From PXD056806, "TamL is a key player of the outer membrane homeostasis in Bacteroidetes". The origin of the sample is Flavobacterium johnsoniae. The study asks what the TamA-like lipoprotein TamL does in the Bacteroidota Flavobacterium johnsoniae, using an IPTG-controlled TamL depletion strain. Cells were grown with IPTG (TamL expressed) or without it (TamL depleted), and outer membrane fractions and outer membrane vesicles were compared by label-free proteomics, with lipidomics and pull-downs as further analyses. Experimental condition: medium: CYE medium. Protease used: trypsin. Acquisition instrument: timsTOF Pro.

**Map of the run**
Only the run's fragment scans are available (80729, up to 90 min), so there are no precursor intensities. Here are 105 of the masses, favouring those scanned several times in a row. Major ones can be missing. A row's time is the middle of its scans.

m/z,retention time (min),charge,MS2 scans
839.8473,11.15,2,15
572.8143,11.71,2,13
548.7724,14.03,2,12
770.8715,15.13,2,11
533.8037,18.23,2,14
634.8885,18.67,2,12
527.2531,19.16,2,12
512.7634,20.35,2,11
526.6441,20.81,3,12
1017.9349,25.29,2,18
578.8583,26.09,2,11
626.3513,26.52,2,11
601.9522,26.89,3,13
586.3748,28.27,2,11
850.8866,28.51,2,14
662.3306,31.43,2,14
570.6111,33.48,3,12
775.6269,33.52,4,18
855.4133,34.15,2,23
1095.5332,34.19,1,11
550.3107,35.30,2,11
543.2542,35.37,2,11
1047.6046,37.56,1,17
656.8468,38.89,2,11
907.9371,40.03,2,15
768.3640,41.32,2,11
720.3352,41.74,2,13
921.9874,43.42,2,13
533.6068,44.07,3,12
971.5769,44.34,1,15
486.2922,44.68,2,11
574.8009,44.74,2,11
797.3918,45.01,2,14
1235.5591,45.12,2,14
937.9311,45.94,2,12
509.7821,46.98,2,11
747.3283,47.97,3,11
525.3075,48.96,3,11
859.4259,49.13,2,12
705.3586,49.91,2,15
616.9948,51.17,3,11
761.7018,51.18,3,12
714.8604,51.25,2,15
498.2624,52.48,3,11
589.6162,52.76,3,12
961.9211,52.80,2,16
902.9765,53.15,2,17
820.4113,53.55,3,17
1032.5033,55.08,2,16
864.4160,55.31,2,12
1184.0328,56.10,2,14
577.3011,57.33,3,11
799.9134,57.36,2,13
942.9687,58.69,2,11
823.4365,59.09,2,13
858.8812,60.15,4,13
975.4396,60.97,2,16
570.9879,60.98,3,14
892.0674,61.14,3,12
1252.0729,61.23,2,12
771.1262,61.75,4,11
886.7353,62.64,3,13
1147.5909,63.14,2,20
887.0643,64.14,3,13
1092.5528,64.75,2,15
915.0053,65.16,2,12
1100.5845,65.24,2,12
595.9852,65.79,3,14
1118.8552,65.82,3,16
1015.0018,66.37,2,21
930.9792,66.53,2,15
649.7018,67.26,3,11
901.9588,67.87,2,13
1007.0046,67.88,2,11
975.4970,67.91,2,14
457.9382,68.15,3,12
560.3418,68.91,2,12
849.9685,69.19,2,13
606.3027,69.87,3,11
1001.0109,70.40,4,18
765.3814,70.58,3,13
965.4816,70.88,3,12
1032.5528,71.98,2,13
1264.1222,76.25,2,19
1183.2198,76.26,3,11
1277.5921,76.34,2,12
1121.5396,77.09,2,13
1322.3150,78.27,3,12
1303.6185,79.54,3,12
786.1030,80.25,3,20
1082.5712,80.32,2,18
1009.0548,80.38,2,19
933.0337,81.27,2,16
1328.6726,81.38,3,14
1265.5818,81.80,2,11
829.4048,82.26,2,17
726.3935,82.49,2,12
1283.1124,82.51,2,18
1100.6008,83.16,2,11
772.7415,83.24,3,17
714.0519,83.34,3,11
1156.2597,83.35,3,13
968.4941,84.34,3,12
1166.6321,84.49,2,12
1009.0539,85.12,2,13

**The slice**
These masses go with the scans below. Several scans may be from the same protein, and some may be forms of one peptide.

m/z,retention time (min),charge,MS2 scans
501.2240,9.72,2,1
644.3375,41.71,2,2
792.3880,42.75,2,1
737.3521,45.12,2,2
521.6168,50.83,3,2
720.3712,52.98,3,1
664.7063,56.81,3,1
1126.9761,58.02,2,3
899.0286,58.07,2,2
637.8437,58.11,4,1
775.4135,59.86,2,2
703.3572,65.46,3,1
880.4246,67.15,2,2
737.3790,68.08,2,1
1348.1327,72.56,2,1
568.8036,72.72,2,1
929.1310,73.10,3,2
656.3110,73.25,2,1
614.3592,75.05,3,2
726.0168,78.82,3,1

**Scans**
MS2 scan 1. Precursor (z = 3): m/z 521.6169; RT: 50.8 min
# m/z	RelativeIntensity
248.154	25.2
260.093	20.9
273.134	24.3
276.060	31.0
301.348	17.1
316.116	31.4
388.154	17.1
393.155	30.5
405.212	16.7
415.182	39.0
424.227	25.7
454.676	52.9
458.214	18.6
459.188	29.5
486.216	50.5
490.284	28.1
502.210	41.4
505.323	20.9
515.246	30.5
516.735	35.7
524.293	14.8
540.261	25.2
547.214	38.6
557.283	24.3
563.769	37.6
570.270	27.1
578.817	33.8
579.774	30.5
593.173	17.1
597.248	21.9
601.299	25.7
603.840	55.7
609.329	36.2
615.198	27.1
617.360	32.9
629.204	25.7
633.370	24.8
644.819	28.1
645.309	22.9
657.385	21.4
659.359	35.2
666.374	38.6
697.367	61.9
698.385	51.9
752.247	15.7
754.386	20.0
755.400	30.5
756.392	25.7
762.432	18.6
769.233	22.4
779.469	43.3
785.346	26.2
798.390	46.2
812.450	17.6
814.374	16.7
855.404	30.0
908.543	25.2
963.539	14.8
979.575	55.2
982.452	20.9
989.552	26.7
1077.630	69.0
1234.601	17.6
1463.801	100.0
Ion assignments: {"int. GEE": 316.116, "int. QLY": 405.212, "int. GEEV": 415.182, "b5": 486.216, "y10(2+)": 603.840, "y11-H2O(2+)": 659.359, "y5": 666.374, "y6-NH3": 762.432, "y6": 779.469, "y9": 1077.630, "y13": 1463.801}
Candidate: VAGEEVAQLYLKDK
Estimated confidence: 0.90
Source protein: Periplasmic beta-glucosidase (SAMN05444388_101366, A0A1M5GDM2)

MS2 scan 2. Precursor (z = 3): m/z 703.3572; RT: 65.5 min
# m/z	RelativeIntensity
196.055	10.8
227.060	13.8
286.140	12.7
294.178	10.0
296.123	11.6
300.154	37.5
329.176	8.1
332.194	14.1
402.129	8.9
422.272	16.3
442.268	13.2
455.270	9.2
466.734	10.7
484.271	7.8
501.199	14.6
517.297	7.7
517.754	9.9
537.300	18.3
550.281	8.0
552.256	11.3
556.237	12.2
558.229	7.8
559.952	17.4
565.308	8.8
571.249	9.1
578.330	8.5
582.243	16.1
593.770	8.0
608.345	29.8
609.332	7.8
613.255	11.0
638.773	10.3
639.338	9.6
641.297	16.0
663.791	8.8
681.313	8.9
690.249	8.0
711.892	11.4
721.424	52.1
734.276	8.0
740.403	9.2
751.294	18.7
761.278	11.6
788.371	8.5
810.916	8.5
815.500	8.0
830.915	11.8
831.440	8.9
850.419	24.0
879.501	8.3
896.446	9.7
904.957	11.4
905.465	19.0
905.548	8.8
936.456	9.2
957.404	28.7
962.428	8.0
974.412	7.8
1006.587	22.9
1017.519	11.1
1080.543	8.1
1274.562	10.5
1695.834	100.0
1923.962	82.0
Ion assignments: {"int. DLG": 286.140, "y2": 294.178, "b3": 300.154, "y3": 422.272, "y4": 537.300, "y5": 608.345, "y6": 721.424, "b8": 788.371, "y15-H2O(2+)": 810.916, "y17-NH3(2+)": 896.446, "y17(2+)": 904.957, "y17(2+) isotope": 905.465, "y8": 905.548, "b10": 974.412, "y9": 1006.587, "b13": 1274.562, "y16": 1695.834, "y18": 1923.962}
Candidate: AIDLGC(cam)GTGEQTAILADKFK
Estimated confidence: 0.99
Source protein: Trans-aconitate 2-methyltransferase (Fjoh_3939, A5FCX3)

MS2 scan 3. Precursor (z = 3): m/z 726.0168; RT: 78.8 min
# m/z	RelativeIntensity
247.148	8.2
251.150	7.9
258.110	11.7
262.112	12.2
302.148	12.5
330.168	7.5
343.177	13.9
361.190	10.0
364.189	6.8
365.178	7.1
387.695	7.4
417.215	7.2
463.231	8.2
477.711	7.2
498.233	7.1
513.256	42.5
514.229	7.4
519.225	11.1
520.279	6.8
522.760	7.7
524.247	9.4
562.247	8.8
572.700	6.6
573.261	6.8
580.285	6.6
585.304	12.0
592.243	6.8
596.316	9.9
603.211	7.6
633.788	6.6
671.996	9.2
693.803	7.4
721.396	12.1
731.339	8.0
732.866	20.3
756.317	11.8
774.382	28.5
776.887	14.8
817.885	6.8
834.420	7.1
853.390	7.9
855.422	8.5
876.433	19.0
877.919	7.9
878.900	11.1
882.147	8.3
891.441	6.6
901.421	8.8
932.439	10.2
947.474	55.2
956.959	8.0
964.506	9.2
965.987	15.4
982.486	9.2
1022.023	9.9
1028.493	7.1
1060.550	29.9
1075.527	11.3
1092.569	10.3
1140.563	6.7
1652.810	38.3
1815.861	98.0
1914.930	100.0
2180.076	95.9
Ion assignments: {"int. QE": 258.110, "b3-H2O": 343.177, "b3": 361.190, "int. VYT": 364.189, "y4": 513.256, "b4": 524.247, "y12(2+)": 732.866, "y14-H2O(2+)": 817.885, "y7": 876.433, "y8": 947.474, "y9": 1060.550, "y14": 1652.810, "y15": 1815.861, "y16": 1914.930}
Candidate: NFVYTSFQELATYVSHNR
Estimated confidence: 0.90
Source protein: Acyl-[acyl-carrier-protein] desaturase (SAMN05444388_108145, A0A1M6PN58)

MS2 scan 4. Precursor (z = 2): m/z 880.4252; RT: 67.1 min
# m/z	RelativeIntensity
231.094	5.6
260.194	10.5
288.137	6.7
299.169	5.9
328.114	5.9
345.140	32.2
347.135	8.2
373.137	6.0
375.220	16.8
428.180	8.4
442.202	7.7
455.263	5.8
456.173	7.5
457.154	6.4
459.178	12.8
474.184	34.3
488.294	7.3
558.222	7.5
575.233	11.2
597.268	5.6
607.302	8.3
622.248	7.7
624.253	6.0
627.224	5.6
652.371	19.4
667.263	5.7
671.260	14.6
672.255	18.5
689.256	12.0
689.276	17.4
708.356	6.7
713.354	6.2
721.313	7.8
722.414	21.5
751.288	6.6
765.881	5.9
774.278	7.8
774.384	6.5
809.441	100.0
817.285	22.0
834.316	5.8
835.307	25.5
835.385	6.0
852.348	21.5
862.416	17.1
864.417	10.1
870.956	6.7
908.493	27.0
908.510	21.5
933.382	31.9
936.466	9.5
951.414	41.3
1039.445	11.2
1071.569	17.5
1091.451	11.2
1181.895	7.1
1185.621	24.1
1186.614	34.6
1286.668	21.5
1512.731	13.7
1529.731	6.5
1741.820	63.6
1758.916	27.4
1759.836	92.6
Ion assignments: {"b2": 231.094, "y2": 260.194, "b3-NH3": 328.114, "b3": 345.140, "int. ENE": 373.137, "y3": 375.220, "b4-H2O": 456.173, "b4-NH3": 457.154, "b4": 474.184, "b5": 575.233, "b6-H2O": 671.260, "b6-NH3": 672.255, "b6": 689.276, "y12(2+)": 708.356, "y6": 722.414, "y7": 809.441, "b7-H2O": 834.316, "b7-NH3": 835.307, "b7": 852.348, "y8": 908.510, "b8-H2O": 933.382, "b8": 951.414, "y9": 1071.569, "b10-H2O": 1091.451, "y10": 1185.621, "y10 isotope": 1186.614, "y11": 1286.668, "y13-NH3": 1512.731, "y13": 1529.731, "parent": 1759.836}
Candidate: TENETNYVSAYIDLK
Estimated confidence: 0.99
Source protein: Periplasmic beta-glucosidase (SAMN05444388_101366, A0A1M5GDM2)

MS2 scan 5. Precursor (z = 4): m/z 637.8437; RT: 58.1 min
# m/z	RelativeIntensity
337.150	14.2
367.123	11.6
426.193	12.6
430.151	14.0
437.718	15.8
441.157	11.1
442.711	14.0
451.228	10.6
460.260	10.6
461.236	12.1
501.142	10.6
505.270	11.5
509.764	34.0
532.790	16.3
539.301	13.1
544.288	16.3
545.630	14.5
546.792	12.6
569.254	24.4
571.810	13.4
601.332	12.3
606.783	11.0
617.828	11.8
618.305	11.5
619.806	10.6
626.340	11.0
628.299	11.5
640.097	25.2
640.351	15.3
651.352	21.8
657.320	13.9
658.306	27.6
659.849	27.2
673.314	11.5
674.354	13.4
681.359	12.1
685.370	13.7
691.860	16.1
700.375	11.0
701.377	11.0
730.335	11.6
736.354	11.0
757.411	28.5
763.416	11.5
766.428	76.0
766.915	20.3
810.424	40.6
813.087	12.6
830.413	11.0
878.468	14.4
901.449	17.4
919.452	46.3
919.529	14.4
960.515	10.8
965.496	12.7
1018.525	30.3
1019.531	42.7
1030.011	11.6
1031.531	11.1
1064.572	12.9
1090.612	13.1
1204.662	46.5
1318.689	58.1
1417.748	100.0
Ion assignments: {"b8-H2O(2+)": 451.228, "y8(2+)": 460.260, "b9(2+)": 509.764, "b5-H2O": 601.332, "y12(2+)": 659.849, "y13-H2O(2+)": 700.375, "y14-NH3(2+)": 757.411, "y21(3+)": 763.416, "b7-H2O": 830.413, "b8-H2O": 901.449, "b8": 919.452, "b9": 1018.525, "y12": 1318.689, "y13": 1417.748}
Candidate: LFTKENDAVLVDLGNGNHHIITK
Estimated confidence: 0.90
Source protein: Cystathionine beta-synthase (SAMN05444388_11363, A0A1M5U9R4)

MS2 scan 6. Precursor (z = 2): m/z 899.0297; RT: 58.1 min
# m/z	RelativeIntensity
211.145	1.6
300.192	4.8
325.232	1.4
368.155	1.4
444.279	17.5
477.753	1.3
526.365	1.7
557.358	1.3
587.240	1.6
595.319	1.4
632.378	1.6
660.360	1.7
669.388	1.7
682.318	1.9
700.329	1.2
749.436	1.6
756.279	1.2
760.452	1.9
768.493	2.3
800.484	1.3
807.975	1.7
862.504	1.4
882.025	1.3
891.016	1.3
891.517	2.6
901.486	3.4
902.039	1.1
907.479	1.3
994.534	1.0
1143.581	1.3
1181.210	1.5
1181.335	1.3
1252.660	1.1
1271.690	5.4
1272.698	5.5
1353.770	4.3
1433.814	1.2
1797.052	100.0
Ion assignments: {"b3": 300.192, "y4": 444.279, "b5": 526.365, "y5": 557.358, "y13(2+)": 749.436, "b7": 768.493, "y10": 1143.581, "y11": 1271.690, "y11 isotope": 1272.698, "b12": 1353.770, "b13-NH3": 1433.814, "parent": 1797.052}
Candidate: SIVLLKNENQTLPISK
Estimated confidence: 0.90
Source protein: Periplasmic beta-glucosidase (SAMN05444388_101366, A0A1M5GDM2)

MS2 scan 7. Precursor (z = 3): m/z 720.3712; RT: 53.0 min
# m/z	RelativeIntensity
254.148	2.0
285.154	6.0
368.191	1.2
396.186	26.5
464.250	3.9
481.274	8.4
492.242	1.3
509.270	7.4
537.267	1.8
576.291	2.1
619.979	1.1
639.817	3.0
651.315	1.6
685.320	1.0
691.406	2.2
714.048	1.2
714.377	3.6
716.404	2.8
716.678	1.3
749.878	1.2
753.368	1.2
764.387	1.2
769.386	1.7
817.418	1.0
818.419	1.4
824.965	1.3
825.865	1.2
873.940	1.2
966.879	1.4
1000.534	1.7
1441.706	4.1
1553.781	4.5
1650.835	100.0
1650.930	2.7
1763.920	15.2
Ion assignments: {"int. VGQ": 285.154, "a4": 368.191, "b4": 396.186, "a5": 481.274, "b5-NH3": 492.242, "b5": 509.270, "int. PIYY": 537.267, "b11-H2O(2+)": 639.817, "int. PIYYN": 651.315, "y7": 716.404, "y9": 1000.534, "y13": 1553.781, "y14": 1650.835, "y15": 1763.920}
Candidate: (pyro)-EVGQIPIYYNHFSTGRPAK
Estimated confidence: 0.35
Source protein: Periplasmic beta-glucosidase (SAMN05444388_101366, A0A1M5GDM2), if the peptide is right

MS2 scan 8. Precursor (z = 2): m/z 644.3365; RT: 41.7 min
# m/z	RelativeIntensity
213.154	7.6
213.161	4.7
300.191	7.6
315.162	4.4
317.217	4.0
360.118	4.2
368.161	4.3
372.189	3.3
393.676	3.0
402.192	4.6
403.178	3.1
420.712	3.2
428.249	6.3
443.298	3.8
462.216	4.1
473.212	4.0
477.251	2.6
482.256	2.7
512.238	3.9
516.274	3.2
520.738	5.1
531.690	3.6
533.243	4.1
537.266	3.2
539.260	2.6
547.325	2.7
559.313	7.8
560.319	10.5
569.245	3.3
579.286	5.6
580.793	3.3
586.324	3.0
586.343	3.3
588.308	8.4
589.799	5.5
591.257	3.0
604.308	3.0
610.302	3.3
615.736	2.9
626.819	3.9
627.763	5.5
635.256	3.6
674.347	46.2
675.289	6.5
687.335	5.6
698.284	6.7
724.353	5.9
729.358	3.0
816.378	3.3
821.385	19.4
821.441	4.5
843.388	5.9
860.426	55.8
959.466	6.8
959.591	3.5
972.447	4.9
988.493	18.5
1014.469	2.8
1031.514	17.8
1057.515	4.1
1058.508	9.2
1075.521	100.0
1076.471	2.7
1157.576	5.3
Ion assignments: {"b2": 213.161, "b3": 300.191, "y3-NH3": 372.189, "b4": 428.249, "y5": 559.313, "y10-NH3(2+)": 579.286, "y6": 674.347, "b6": 729.358, "y7-NH3": 843.388, "y7": 860.426, "y8": 988.493, "y9-H2O": 1057.515, "y9-NH3": 1058.508, "y9": 1075.521, "y10-NH3": 1157.576}
Candidate: IVSQWDGLQNK
Estimated confidence: 0.99
Source protein: Periplasmic beta-glucosidase (SAMN05444388_101366, A0A1M5GDM2)

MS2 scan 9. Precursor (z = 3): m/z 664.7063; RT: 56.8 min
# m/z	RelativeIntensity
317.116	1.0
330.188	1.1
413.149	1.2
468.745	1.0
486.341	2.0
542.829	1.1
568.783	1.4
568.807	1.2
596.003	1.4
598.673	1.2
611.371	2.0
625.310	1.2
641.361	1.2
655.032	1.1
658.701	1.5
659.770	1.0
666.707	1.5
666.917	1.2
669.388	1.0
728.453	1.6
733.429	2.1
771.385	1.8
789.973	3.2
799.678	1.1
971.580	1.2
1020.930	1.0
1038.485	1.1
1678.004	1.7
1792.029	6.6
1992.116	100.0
Ion assignments: {"y4": 486.341, "y9(2+)": 542.829, "b10(2+)": 568.783, "y10(2+)": 611.371, "parent-H2O(3+)": 658.701, "y6": 728.453, "b7": 771.385, "y8": 971.580, "y15": 1792.029, "parent": 1992.116}
Candidate: AEDVIKDHIDKELIVVR
Estimated confidence: 0.90
Source protein: Cystathionine beta-synthase (SAMN05444388_11363, A0A1M5U9R4)

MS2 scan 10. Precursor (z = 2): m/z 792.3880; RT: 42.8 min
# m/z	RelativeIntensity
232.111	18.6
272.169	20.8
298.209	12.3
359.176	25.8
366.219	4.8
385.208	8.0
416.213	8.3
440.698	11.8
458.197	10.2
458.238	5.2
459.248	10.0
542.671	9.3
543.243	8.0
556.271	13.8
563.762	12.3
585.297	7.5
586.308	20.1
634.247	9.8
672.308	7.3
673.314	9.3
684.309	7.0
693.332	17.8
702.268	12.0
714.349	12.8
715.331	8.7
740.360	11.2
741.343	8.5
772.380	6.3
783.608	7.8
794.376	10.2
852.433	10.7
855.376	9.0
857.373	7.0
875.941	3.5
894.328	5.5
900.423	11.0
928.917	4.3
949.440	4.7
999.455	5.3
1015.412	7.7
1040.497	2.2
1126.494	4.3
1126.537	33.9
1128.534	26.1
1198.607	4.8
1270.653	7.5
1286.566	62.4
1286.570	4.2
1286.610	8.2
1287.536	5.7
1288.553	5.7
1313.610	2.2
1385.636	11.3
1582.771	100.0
Ion assignments: {"y2": 272.169, "b3": 298.209, "int. VVC(cam)": 359.176, "b4": 458.238, "y10(2+)": 563.762, "y5": 585.297, "y12-H2O(2+)": 684.309, "y12(2+)": 693.332, "y6": 714.349, "b8-H2O": 852.433, "y10": 1126.537, "y11": 1286.570, "y12": 1385.636}
Candidate: VVVC(cam)PTDVEPTDPR
Estimated confidence: 0.90
Source protein: Cystathionine beta-synthase (SAMN05444388_11363, A0A1M5U9R4)

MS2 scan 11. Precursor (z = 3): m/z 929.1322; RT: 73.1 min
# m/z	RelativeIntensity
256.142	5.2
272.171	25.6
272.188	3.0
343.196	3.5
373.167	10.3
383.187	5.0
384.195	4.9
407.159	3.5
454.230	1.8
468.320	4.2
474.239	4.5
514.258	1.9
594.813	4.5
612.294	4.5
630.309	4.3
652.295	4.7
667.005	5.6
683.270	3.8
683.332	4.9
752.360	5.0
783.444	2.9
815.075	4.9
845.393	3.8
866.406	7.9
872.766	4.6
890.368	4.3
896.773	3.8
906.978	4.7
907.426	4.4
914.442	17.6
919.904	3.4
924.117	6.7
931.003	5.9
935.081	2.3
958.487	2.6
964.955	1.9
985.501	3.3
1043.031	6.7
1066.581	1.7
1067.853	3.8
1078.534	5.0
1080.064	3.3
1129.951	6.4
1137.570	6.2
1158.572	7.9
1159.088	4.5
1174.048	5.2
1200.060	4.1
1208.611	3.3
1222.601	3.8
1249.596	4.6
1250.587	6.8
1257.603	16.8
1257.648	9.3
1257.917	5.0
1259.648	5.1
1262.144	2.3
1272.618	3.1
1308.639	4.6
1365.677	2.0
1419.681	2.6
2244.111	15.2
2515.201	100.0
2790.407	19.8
Ion assignments: {"y2": 272.171, "b4": 343.196, "b5-H2O": 454.230, "b7-H2O": 612.294, "b7": 630.309, "b8-H2O": 683.332, "b10": 845.393, "y15(2+)": 914.442, "b11": 958.487, "y18(2+)": 1043.031, "b21(2+)": 1078.534, "b24(2+)": 1257.603, "y23(2+)": 1272.618}
Candidate: VAATEASASGIHWTFAPMVDISRDPR
Estimated confidence: 0.90
Source protein: Periplasmic beta-glucosidase (SAMN05444388_101366, A0A1M5GDM2)

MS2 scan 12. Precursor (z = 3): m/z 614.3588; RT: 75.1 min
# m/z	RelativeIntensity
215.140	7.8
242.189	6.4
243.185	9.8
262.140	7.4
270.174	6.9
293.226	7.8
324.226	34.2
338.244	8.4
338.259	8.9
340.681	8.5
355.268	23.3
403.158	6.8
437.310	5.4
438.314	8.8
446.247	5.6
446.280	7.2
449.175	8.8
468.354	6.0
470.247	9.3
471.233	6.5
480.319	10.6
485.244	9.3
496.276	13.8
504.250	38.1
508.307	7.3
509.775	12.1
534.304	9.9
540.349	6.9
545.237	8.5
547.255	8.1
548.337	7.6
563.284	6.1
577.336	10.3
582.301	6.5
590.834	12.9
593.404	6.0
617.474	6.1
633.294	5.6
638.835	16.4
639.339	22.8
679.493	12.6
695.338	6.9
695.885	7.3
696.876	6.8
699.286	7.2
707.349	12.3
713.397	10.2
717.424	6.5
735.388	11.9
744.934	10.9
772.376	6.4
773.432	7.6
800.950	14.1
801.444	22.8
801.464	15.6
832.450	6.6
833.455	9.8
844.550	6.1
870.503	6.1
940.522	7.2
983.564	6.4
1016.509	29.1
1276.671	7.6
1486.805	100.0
Ion assignments: {"b2": 242.189, "int. IPL": 324.226, "b3-NH3": 338.244, "b3": 355.268, "int. IPLL": 437.310, "int. IHGY": 471.233, "y4": 504.250, "y10(2+)": 582.301, "y11(2+)": 638.835, "y11(2+) isotope": 639.339, "y13-NH3(2+)": 735.388, "y9": 1016.509, "y11": 1276.671, "y13": 1486.805}
Candidate: LKIPLLFGQDVIHGYK
Estimated confidence: 0.90
Source protein: Periplasmic beta-glucosidase (SAMN05444388_101366, A0A1M5GDM2)

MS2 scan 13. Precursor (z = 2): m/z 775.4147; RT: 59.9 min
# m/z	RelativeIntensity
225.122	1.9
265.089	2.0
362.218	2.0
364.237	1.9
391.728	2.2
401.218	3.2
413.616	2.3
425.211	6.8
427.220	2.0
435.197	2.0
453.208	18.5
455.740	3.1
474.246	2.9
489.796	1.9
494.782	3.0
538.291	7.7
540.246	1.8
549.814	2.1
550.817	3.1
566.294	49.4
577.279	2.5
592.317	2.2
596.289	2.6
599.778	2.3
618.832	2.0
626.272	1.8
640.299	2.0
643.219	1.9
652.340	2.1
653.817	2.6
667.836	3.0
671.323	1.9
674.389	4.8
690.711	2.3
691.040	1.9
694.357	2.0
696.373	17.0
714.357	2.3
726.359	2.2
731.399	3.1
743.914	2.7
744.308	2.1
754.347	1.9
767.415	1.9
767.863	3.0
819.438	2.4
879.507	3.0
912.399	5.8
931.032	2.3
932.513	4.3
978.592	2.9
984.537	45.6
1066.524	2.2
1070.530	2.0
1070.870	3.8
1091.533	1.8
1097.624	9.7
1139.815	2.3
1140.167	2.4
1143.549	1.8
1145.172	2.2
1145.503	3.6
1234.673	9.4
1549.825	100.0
Ion assignments: {"int. IHL": 364.237, "b8-H2O(2+)": 401.218, "b4-H2O": 435.197, "b4": 453.208, "b9(2+)": 474.246, "b5": 566.294, "b11(2+)": 596.289, "y12(2+)": 674.389, "y6-NH3": 714.357, "y6": 731.399, "b8": 819.438, "y9": 984.537, "y10": 1097.624, "y11": 1234.673, "parent": 1549.825}
Candidate: SDIHLPGVQEDLVK
Estimated confidence: 0.99
Source protein: Periplasmic beta-glucosidase (SAMN05444388_101366, A0A1M5GDM2)

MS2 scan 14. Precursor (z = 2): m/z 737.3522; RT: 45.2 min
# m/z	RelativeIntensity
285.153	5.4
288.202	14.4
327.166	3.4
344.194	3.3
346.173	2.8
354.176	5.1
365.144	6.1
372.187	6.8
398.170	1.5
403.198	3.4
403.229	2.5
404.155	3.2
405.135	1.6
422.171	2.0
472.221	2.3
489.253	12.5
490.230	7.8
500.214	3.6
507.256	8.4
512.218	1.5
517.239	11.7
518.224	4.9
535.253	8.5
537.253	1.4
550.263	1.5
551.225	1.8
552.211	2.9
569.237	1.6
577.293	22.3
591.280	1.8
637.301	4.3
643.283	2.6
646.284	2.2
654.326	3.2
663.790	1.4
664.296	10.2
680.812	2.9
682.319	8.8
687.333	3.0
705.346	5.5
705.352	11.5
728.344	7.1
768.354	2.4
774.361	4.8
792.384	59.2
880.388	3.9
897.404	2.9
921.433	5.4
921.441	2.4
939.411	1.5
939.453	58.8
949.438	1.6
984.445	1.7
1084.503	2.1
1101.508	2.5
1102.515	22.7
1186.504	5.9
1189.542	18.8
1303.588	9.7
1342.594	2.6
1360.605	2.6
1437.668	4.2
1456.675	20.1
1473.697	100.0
Ion assignments: none
Candidate: no confident match

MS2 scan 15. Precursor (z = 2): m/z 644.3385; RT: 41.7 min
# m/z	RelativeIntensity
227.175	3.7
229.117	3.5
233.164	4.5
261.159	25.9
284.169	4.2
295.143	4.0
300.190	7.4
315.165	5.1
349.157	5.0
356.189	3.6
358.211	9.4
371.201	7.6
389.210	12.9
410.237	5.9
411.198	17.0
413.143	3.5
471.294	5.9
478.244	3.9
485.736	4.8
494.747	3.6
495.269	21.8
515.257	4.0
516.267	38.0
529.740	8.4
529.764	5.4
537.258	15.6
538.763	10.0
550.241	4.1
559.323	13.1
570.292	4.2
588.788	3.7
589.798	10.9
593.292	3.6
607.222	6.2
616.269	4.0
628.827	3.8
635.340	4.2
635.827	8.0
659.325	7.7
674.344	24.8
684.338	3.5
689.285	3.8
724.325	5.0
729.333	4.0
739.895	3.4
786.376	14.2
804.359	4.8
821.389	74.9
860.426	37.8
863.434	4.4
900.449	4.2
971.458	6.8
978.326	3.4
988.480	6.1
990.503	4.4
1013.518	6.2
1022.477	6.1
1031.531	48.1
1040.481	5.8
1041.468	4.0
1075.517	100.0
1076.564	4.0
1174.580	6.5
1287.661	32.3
Same precursor as scan 8 and at about the same time. Recurring here: scan 8's b3, y5, y6, y7, y8 and y9.
Ion assignments: {"y2": 261.159, "b3": 300.190, "int. VSQ": 315.165, "int. LQN": 356.189, "y3-H2O": 371.201, "y3": 389.210, "b4-H2O": 410.237, "y8-H2O(2+)": 485.736, "y8(2+)": 494.747, "y9-NH3(2+)": 529.740, "y5": 559.323, "parent-H2O(2+)": 635.340, "parent-NH3(2+)": 635.827, "y6": 674.344, "b7": 786.376, "y7": 860.426, "y8-NH3": 971.458, "y8": 988.480, "y9": 1075.517, "y10": 1174.580, "parent": 1287.661}
Candidate: IVSQWDGLQNK
Estimated confidence: 0.99
Source protein: Periplasmic beta-glucosidase (SAMN05444388_101366, A0A1M5GDM2)

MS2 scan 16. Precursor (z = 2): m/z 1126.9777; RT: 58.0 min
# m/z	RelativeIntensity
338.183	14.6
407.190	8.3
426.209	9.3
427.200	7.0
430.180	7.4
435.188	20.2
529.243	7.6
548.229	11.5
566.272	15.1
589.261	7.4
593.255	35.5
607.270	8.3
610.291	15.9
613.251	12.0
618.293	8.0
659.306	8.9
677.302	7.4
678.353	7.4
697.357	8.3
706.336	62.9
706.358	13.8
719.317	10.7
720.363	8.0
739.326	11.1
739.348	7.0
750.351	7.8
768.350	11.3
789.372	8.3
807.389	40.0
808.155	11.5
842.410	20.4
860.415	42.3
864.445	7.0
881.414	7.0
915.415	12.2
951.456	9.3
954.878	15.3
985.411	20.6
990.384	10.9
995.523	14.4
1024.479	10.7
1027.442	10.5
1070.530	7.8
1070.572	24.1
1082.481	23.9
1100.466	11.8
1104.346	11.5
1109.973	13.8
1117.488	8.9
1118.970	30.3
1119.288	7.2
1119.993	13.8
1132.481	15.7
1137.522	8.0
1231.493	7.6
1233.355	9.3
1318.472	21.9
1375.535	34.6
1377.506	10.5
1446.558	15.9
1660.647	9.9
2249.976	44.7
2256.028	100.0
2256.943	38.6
Ion assignments: {"y2": 338.183, "a4": 407.190, "b4": 435.188, "b6": 593.255, "y5": 610.291, "b7": 706.336, "y6": 739.326, "b8-H2O": 789.372, "b8": 807.389, "b9-H2O": 860.415, "y8": 985.411, "b12": 1137.522, "y10": 1231.493, "y12": 1375.535, "y13": 1446.558}
Candidate: EAAYSAITAGSDMDMESNAYR
Estimated confidence: 0.98
Source protein: Periplasmic beta-glucosidase (SAMN05444388_101366, A0A1M5GDM2)

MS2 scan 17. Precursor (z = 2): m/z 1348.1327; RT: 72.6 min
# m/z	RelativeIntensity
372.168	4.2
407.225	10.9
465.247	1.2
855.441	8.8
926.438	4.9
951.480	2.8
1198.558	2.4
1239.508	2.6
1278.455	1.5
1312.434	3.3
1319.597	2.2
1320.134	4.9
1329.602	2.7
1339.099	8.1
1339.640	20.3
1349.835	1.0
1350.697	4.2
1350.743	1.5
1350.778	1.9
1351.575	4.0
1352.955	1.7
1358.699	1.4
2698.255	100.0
Ion assignments: {"y3": 407.225, "y9": 951.480, "parent-NH3(2+)": 1339.640}
Candidate: EIEMTTQHLINDGFDIGTGTDPYK
Estimated confidence: 0.60
Source protein: Acyl-[acyl-carrier-protein] desaturase (SAMN05444388_108145, A0A1M6PN58), if the peptide is right

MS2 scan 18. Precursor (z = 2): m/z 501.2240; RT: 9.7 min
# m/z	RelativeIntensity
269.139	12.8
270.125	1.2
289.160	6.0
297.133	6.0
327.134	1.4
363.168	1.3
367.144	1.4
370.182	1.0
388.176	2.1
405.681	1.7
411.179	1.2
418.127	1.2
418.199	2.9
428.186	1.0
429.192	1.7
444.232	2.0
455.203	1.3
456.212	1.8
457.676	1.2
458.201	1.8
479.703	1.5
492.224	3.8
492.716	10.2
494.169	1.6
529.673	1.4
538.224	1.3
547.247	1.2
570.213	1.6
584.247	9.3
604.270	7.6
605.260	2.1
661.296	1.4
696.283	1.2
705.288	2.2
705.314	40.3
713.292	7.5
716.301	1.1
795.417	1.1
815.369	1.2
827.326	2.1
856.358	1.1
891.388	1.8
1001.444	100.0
Ion assignments: none
Candidate: not identified

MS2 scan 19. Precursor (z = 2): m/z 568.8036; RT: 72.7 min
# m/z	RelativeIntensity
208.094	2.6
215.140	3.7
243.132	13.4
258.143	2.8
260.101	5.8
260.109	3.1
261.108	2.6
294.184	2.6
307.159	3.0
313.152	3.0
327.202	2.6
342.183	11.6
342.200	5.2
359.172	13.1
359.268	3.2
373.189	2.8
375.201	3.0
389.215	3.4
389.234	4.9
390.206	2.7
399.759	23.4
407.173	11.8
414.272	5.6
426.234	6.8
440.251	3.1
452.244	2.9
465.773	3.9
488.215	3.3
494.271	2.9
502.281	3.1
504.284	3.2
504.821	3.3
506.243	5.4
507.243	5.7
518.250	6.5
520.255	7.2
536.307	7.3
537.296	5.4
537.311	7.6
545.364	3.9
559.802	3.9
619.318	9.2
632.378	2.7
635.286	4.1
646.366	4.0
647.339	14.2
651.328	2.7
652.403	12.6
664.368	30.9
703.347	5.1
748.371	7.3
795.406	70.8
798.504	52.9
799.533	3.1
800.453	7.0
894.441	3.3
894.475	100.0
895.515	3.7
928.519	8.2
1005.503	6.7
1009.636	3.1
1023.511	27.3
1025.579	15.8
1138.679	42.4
Ion assignments: {"a2": 215.140, "b2": 243.132, "y2-H2O": 258.143, "b3": 342.200, "int. VMQ": 359.172, "int. QFL": 389.215, "y3": 389.234, "int. MQF": 407.173, "int. EVMQ": 488.215, "int. VMQF": 506.243, "int. MQFL": 520.255, "y4": 536.307, "parent-H2O(2+)": 559.802, "y5-H2O": 646.366, "y5-NH3": 647.339, "y5": 664.368, "b6": 748.371, "y6": 795.406, "y7": 894.475, "y8-H2O": 1005.503, "y8": 1023.511}
Candidate: LEVMQFLEK
Estimated confidence: 0.99
Source protein: Acyl-[acyl-carrier-protein] desaturase (SAMN05444388_108145, A0A1M6PN58)

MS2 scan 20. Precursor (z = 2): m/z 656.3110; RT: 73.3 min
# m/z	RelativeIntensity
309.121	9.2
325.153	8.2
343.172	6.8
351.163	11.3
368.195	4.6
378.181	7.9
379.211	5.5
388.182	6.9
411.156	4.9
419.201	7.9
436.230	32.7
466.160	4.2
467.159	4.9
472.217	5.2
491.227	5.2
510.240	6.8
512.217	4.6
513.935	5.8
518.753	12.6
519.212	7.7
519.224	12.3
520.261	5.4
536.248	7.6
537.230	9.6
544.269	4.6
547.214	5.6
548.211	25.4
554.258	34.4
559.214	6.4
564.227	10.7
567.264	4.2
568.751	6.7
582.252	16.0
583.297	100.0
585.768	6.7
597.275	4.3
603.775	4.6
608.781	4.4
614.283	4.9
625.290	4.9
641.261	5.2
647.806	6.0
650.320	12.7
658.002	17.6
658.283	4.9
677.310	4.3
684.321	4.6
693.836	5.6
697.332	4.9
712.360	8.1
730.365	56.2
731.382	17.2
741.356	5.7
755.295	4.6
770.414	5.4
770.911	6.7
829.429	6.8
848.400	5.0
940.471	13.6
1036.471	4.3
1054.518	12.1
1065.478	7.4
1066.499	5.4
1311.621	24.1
Ion assignments: none
Candidate: no reliable match

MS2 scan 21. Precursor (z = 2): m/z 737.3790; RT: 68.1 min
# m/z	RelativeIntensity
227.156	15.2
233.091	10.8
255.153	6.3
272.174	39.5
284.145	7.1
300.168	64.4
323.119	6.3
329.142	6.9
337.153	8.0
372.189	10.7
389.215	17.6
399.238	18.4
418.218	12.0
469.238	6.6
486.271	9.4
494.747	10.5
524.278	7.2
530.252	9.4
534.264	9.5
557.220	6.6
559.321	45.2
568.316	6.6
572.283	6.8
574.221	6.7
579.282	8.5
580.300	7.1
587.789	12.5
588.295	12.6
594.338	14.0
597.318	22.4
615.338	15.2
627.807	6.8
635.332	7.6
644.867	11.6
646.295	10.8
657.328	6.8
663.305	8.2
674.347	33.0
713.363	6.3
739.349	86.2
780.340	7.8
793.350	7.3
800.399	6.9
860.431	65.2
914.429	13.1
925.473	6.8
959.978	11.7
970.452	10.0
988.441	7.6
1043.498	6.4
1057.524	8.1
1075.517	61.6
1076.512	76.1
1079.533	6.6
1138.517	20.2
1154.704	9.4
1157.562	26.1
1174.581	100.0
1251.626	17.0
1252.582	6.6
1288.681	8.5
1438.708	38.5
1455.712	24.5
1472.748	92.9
Against scan 15, this peptide measures about 186.08 Da heavier. Shared peaks include scan 15's y3, y5, y6, y7, y8(2+), y9 and y10. Moved by the same mass: scan 15's b3 to 486.271 (b4 here).
Ion assignments: {"a2": 272.174, "b2": 300.168, "y3-NH3": 372.189, "y3": 389.215, "b3": 399.238, "b4": 486.271, "y8(2+)": 494.747, "y5": 559.321, "y10-NH3(2+)": 579.282, "y10(2+)": 587.789, "y10(2+) isotope": 588.295, "y11-H2O(2+)": 635.332, "y6-NH3": 657.328, "y6": 674.347, "b6": 800.399, "y7": 860.431, "y9": 1075.517, "y9 isotope": 1076.512, "y10-NH3": 1157.562, "y10": 1174.581}
Candidate: WIVSQWDGLQNK
Estimated confidence: 0.99
Source protein: Periplasmic beta-glucosidase (SAMN05444388_101366, A0A1M5GDM2)

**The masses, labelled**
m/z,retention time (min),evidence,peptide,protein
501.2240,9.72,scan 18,not assigned,-
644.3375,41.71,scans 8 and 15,IVSQWDGLQNK,Periplasmic beta-glucosidase (A0A1M5GDM2)
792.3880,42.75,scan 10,VVVC(cam)PTDVEPTDPR,Cystathionine beta-synthase (A0A1M5U9R4)
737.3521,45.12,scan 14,not assigned,-
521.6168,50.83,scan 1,VAGEEVAQLYLKDK,Periplasmic beta-glucosidase (A0A1M5GDM2)
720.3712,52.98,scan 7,(pyro)-EVGQIPIYYNHFSTGRPAK (only a guess),"Periplasmic beta-glucosidase (A0A1M5GDM2), if the peptide is right"
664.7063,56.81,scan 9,AEDVIKDHIDKELIVVR,Cystathionine beta-synthase (A0A1M5U9R4)
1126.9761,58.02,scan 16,EAAYSAITAGSDMDMESNAYR,Periplasmic beta-glucosidase (A0A1M5GDM2)
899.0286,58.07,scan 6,SIVLLKNENQTLPISK,Periplasmic beta-glucosidase (A0A1M5GDM2)
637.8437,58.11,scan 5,LFTKENDAVLVDLGNGNHHIITK,Cystathionine beta-synthase (A0A1M5U9R4)
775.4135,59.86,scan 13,SDIHLPGVQEDLVK,Periplasmic beta-glucosidase (A0A1M5GDM2)
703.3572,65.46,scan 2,AIDLGC(cam)GTGEQTAILADKFK,Trans-aconitate 2-methyltransferase (A5FCX3)
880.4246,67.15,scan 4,TENETNYVSAYIDLK,Periplasmic beta-glucosidase (A0A1M5GDM2)
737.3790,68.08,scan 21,WIVSQWDGLQNK,Periplasmic beta-glucosidase (A0A1M5GDM2)
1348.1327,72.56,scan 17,EIEMTTQHLINDGFDIGTGTDPYK (uncertain),"Acyl-[acyl-carrier-protein] desaturase (A0A1M6PN58), if the peptide is right"
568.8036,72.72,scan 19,LEVMQFLEK,Acyl-[acyl-carrier-protein] desaturase (A0A1M6PN58)
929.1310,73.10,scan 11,VAATEASASGIHWTFAPMVDISRDPR,Periplasmic beta-glucosidase (A0A1M5GDM2)
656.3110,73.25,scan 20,not assigned,-
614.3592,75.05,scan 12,LKIPLLFGQDVIHGYK,Periplasmic beta-glucosidase (A0A1M5GDM2)
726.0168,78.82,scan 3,NFVYTSFQELATYVSHNR,Acyl-[acyl-carrier-protein] desaturase (A0A1M6PN58)

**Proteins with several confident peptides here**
- Scans 1, 4, 6, 8, 11, 12, 13, 15, 16 and 21: 9 peptides of Periplasmic beta-glucosidase (SAMN05444388_101366, A0A1M5GDM2). These scans cover residues 95-110, 134-159, 298-318, 384-399, 433-444, 498-511, 596-610 and 656-669 of its 743 residues. Scan 7 may belong here too.
- Scans 3 and 19: 2 peptides of Acyl-[acyl-carrier-protein] desaturase (SAMN05444388_108145, A0A1M6PN58). These scans cover residues 8-16 and 158-175 of its 330 residues. Scan 17 may belong here too.
- Scans 5, 9 and 10: 3 peptides of Cystathionine beta-synthase (SAMN05444388_11363, A0A1M5U9R4). These scans cover residues 113-126, 332-348 and 423-445 of its 453 residues.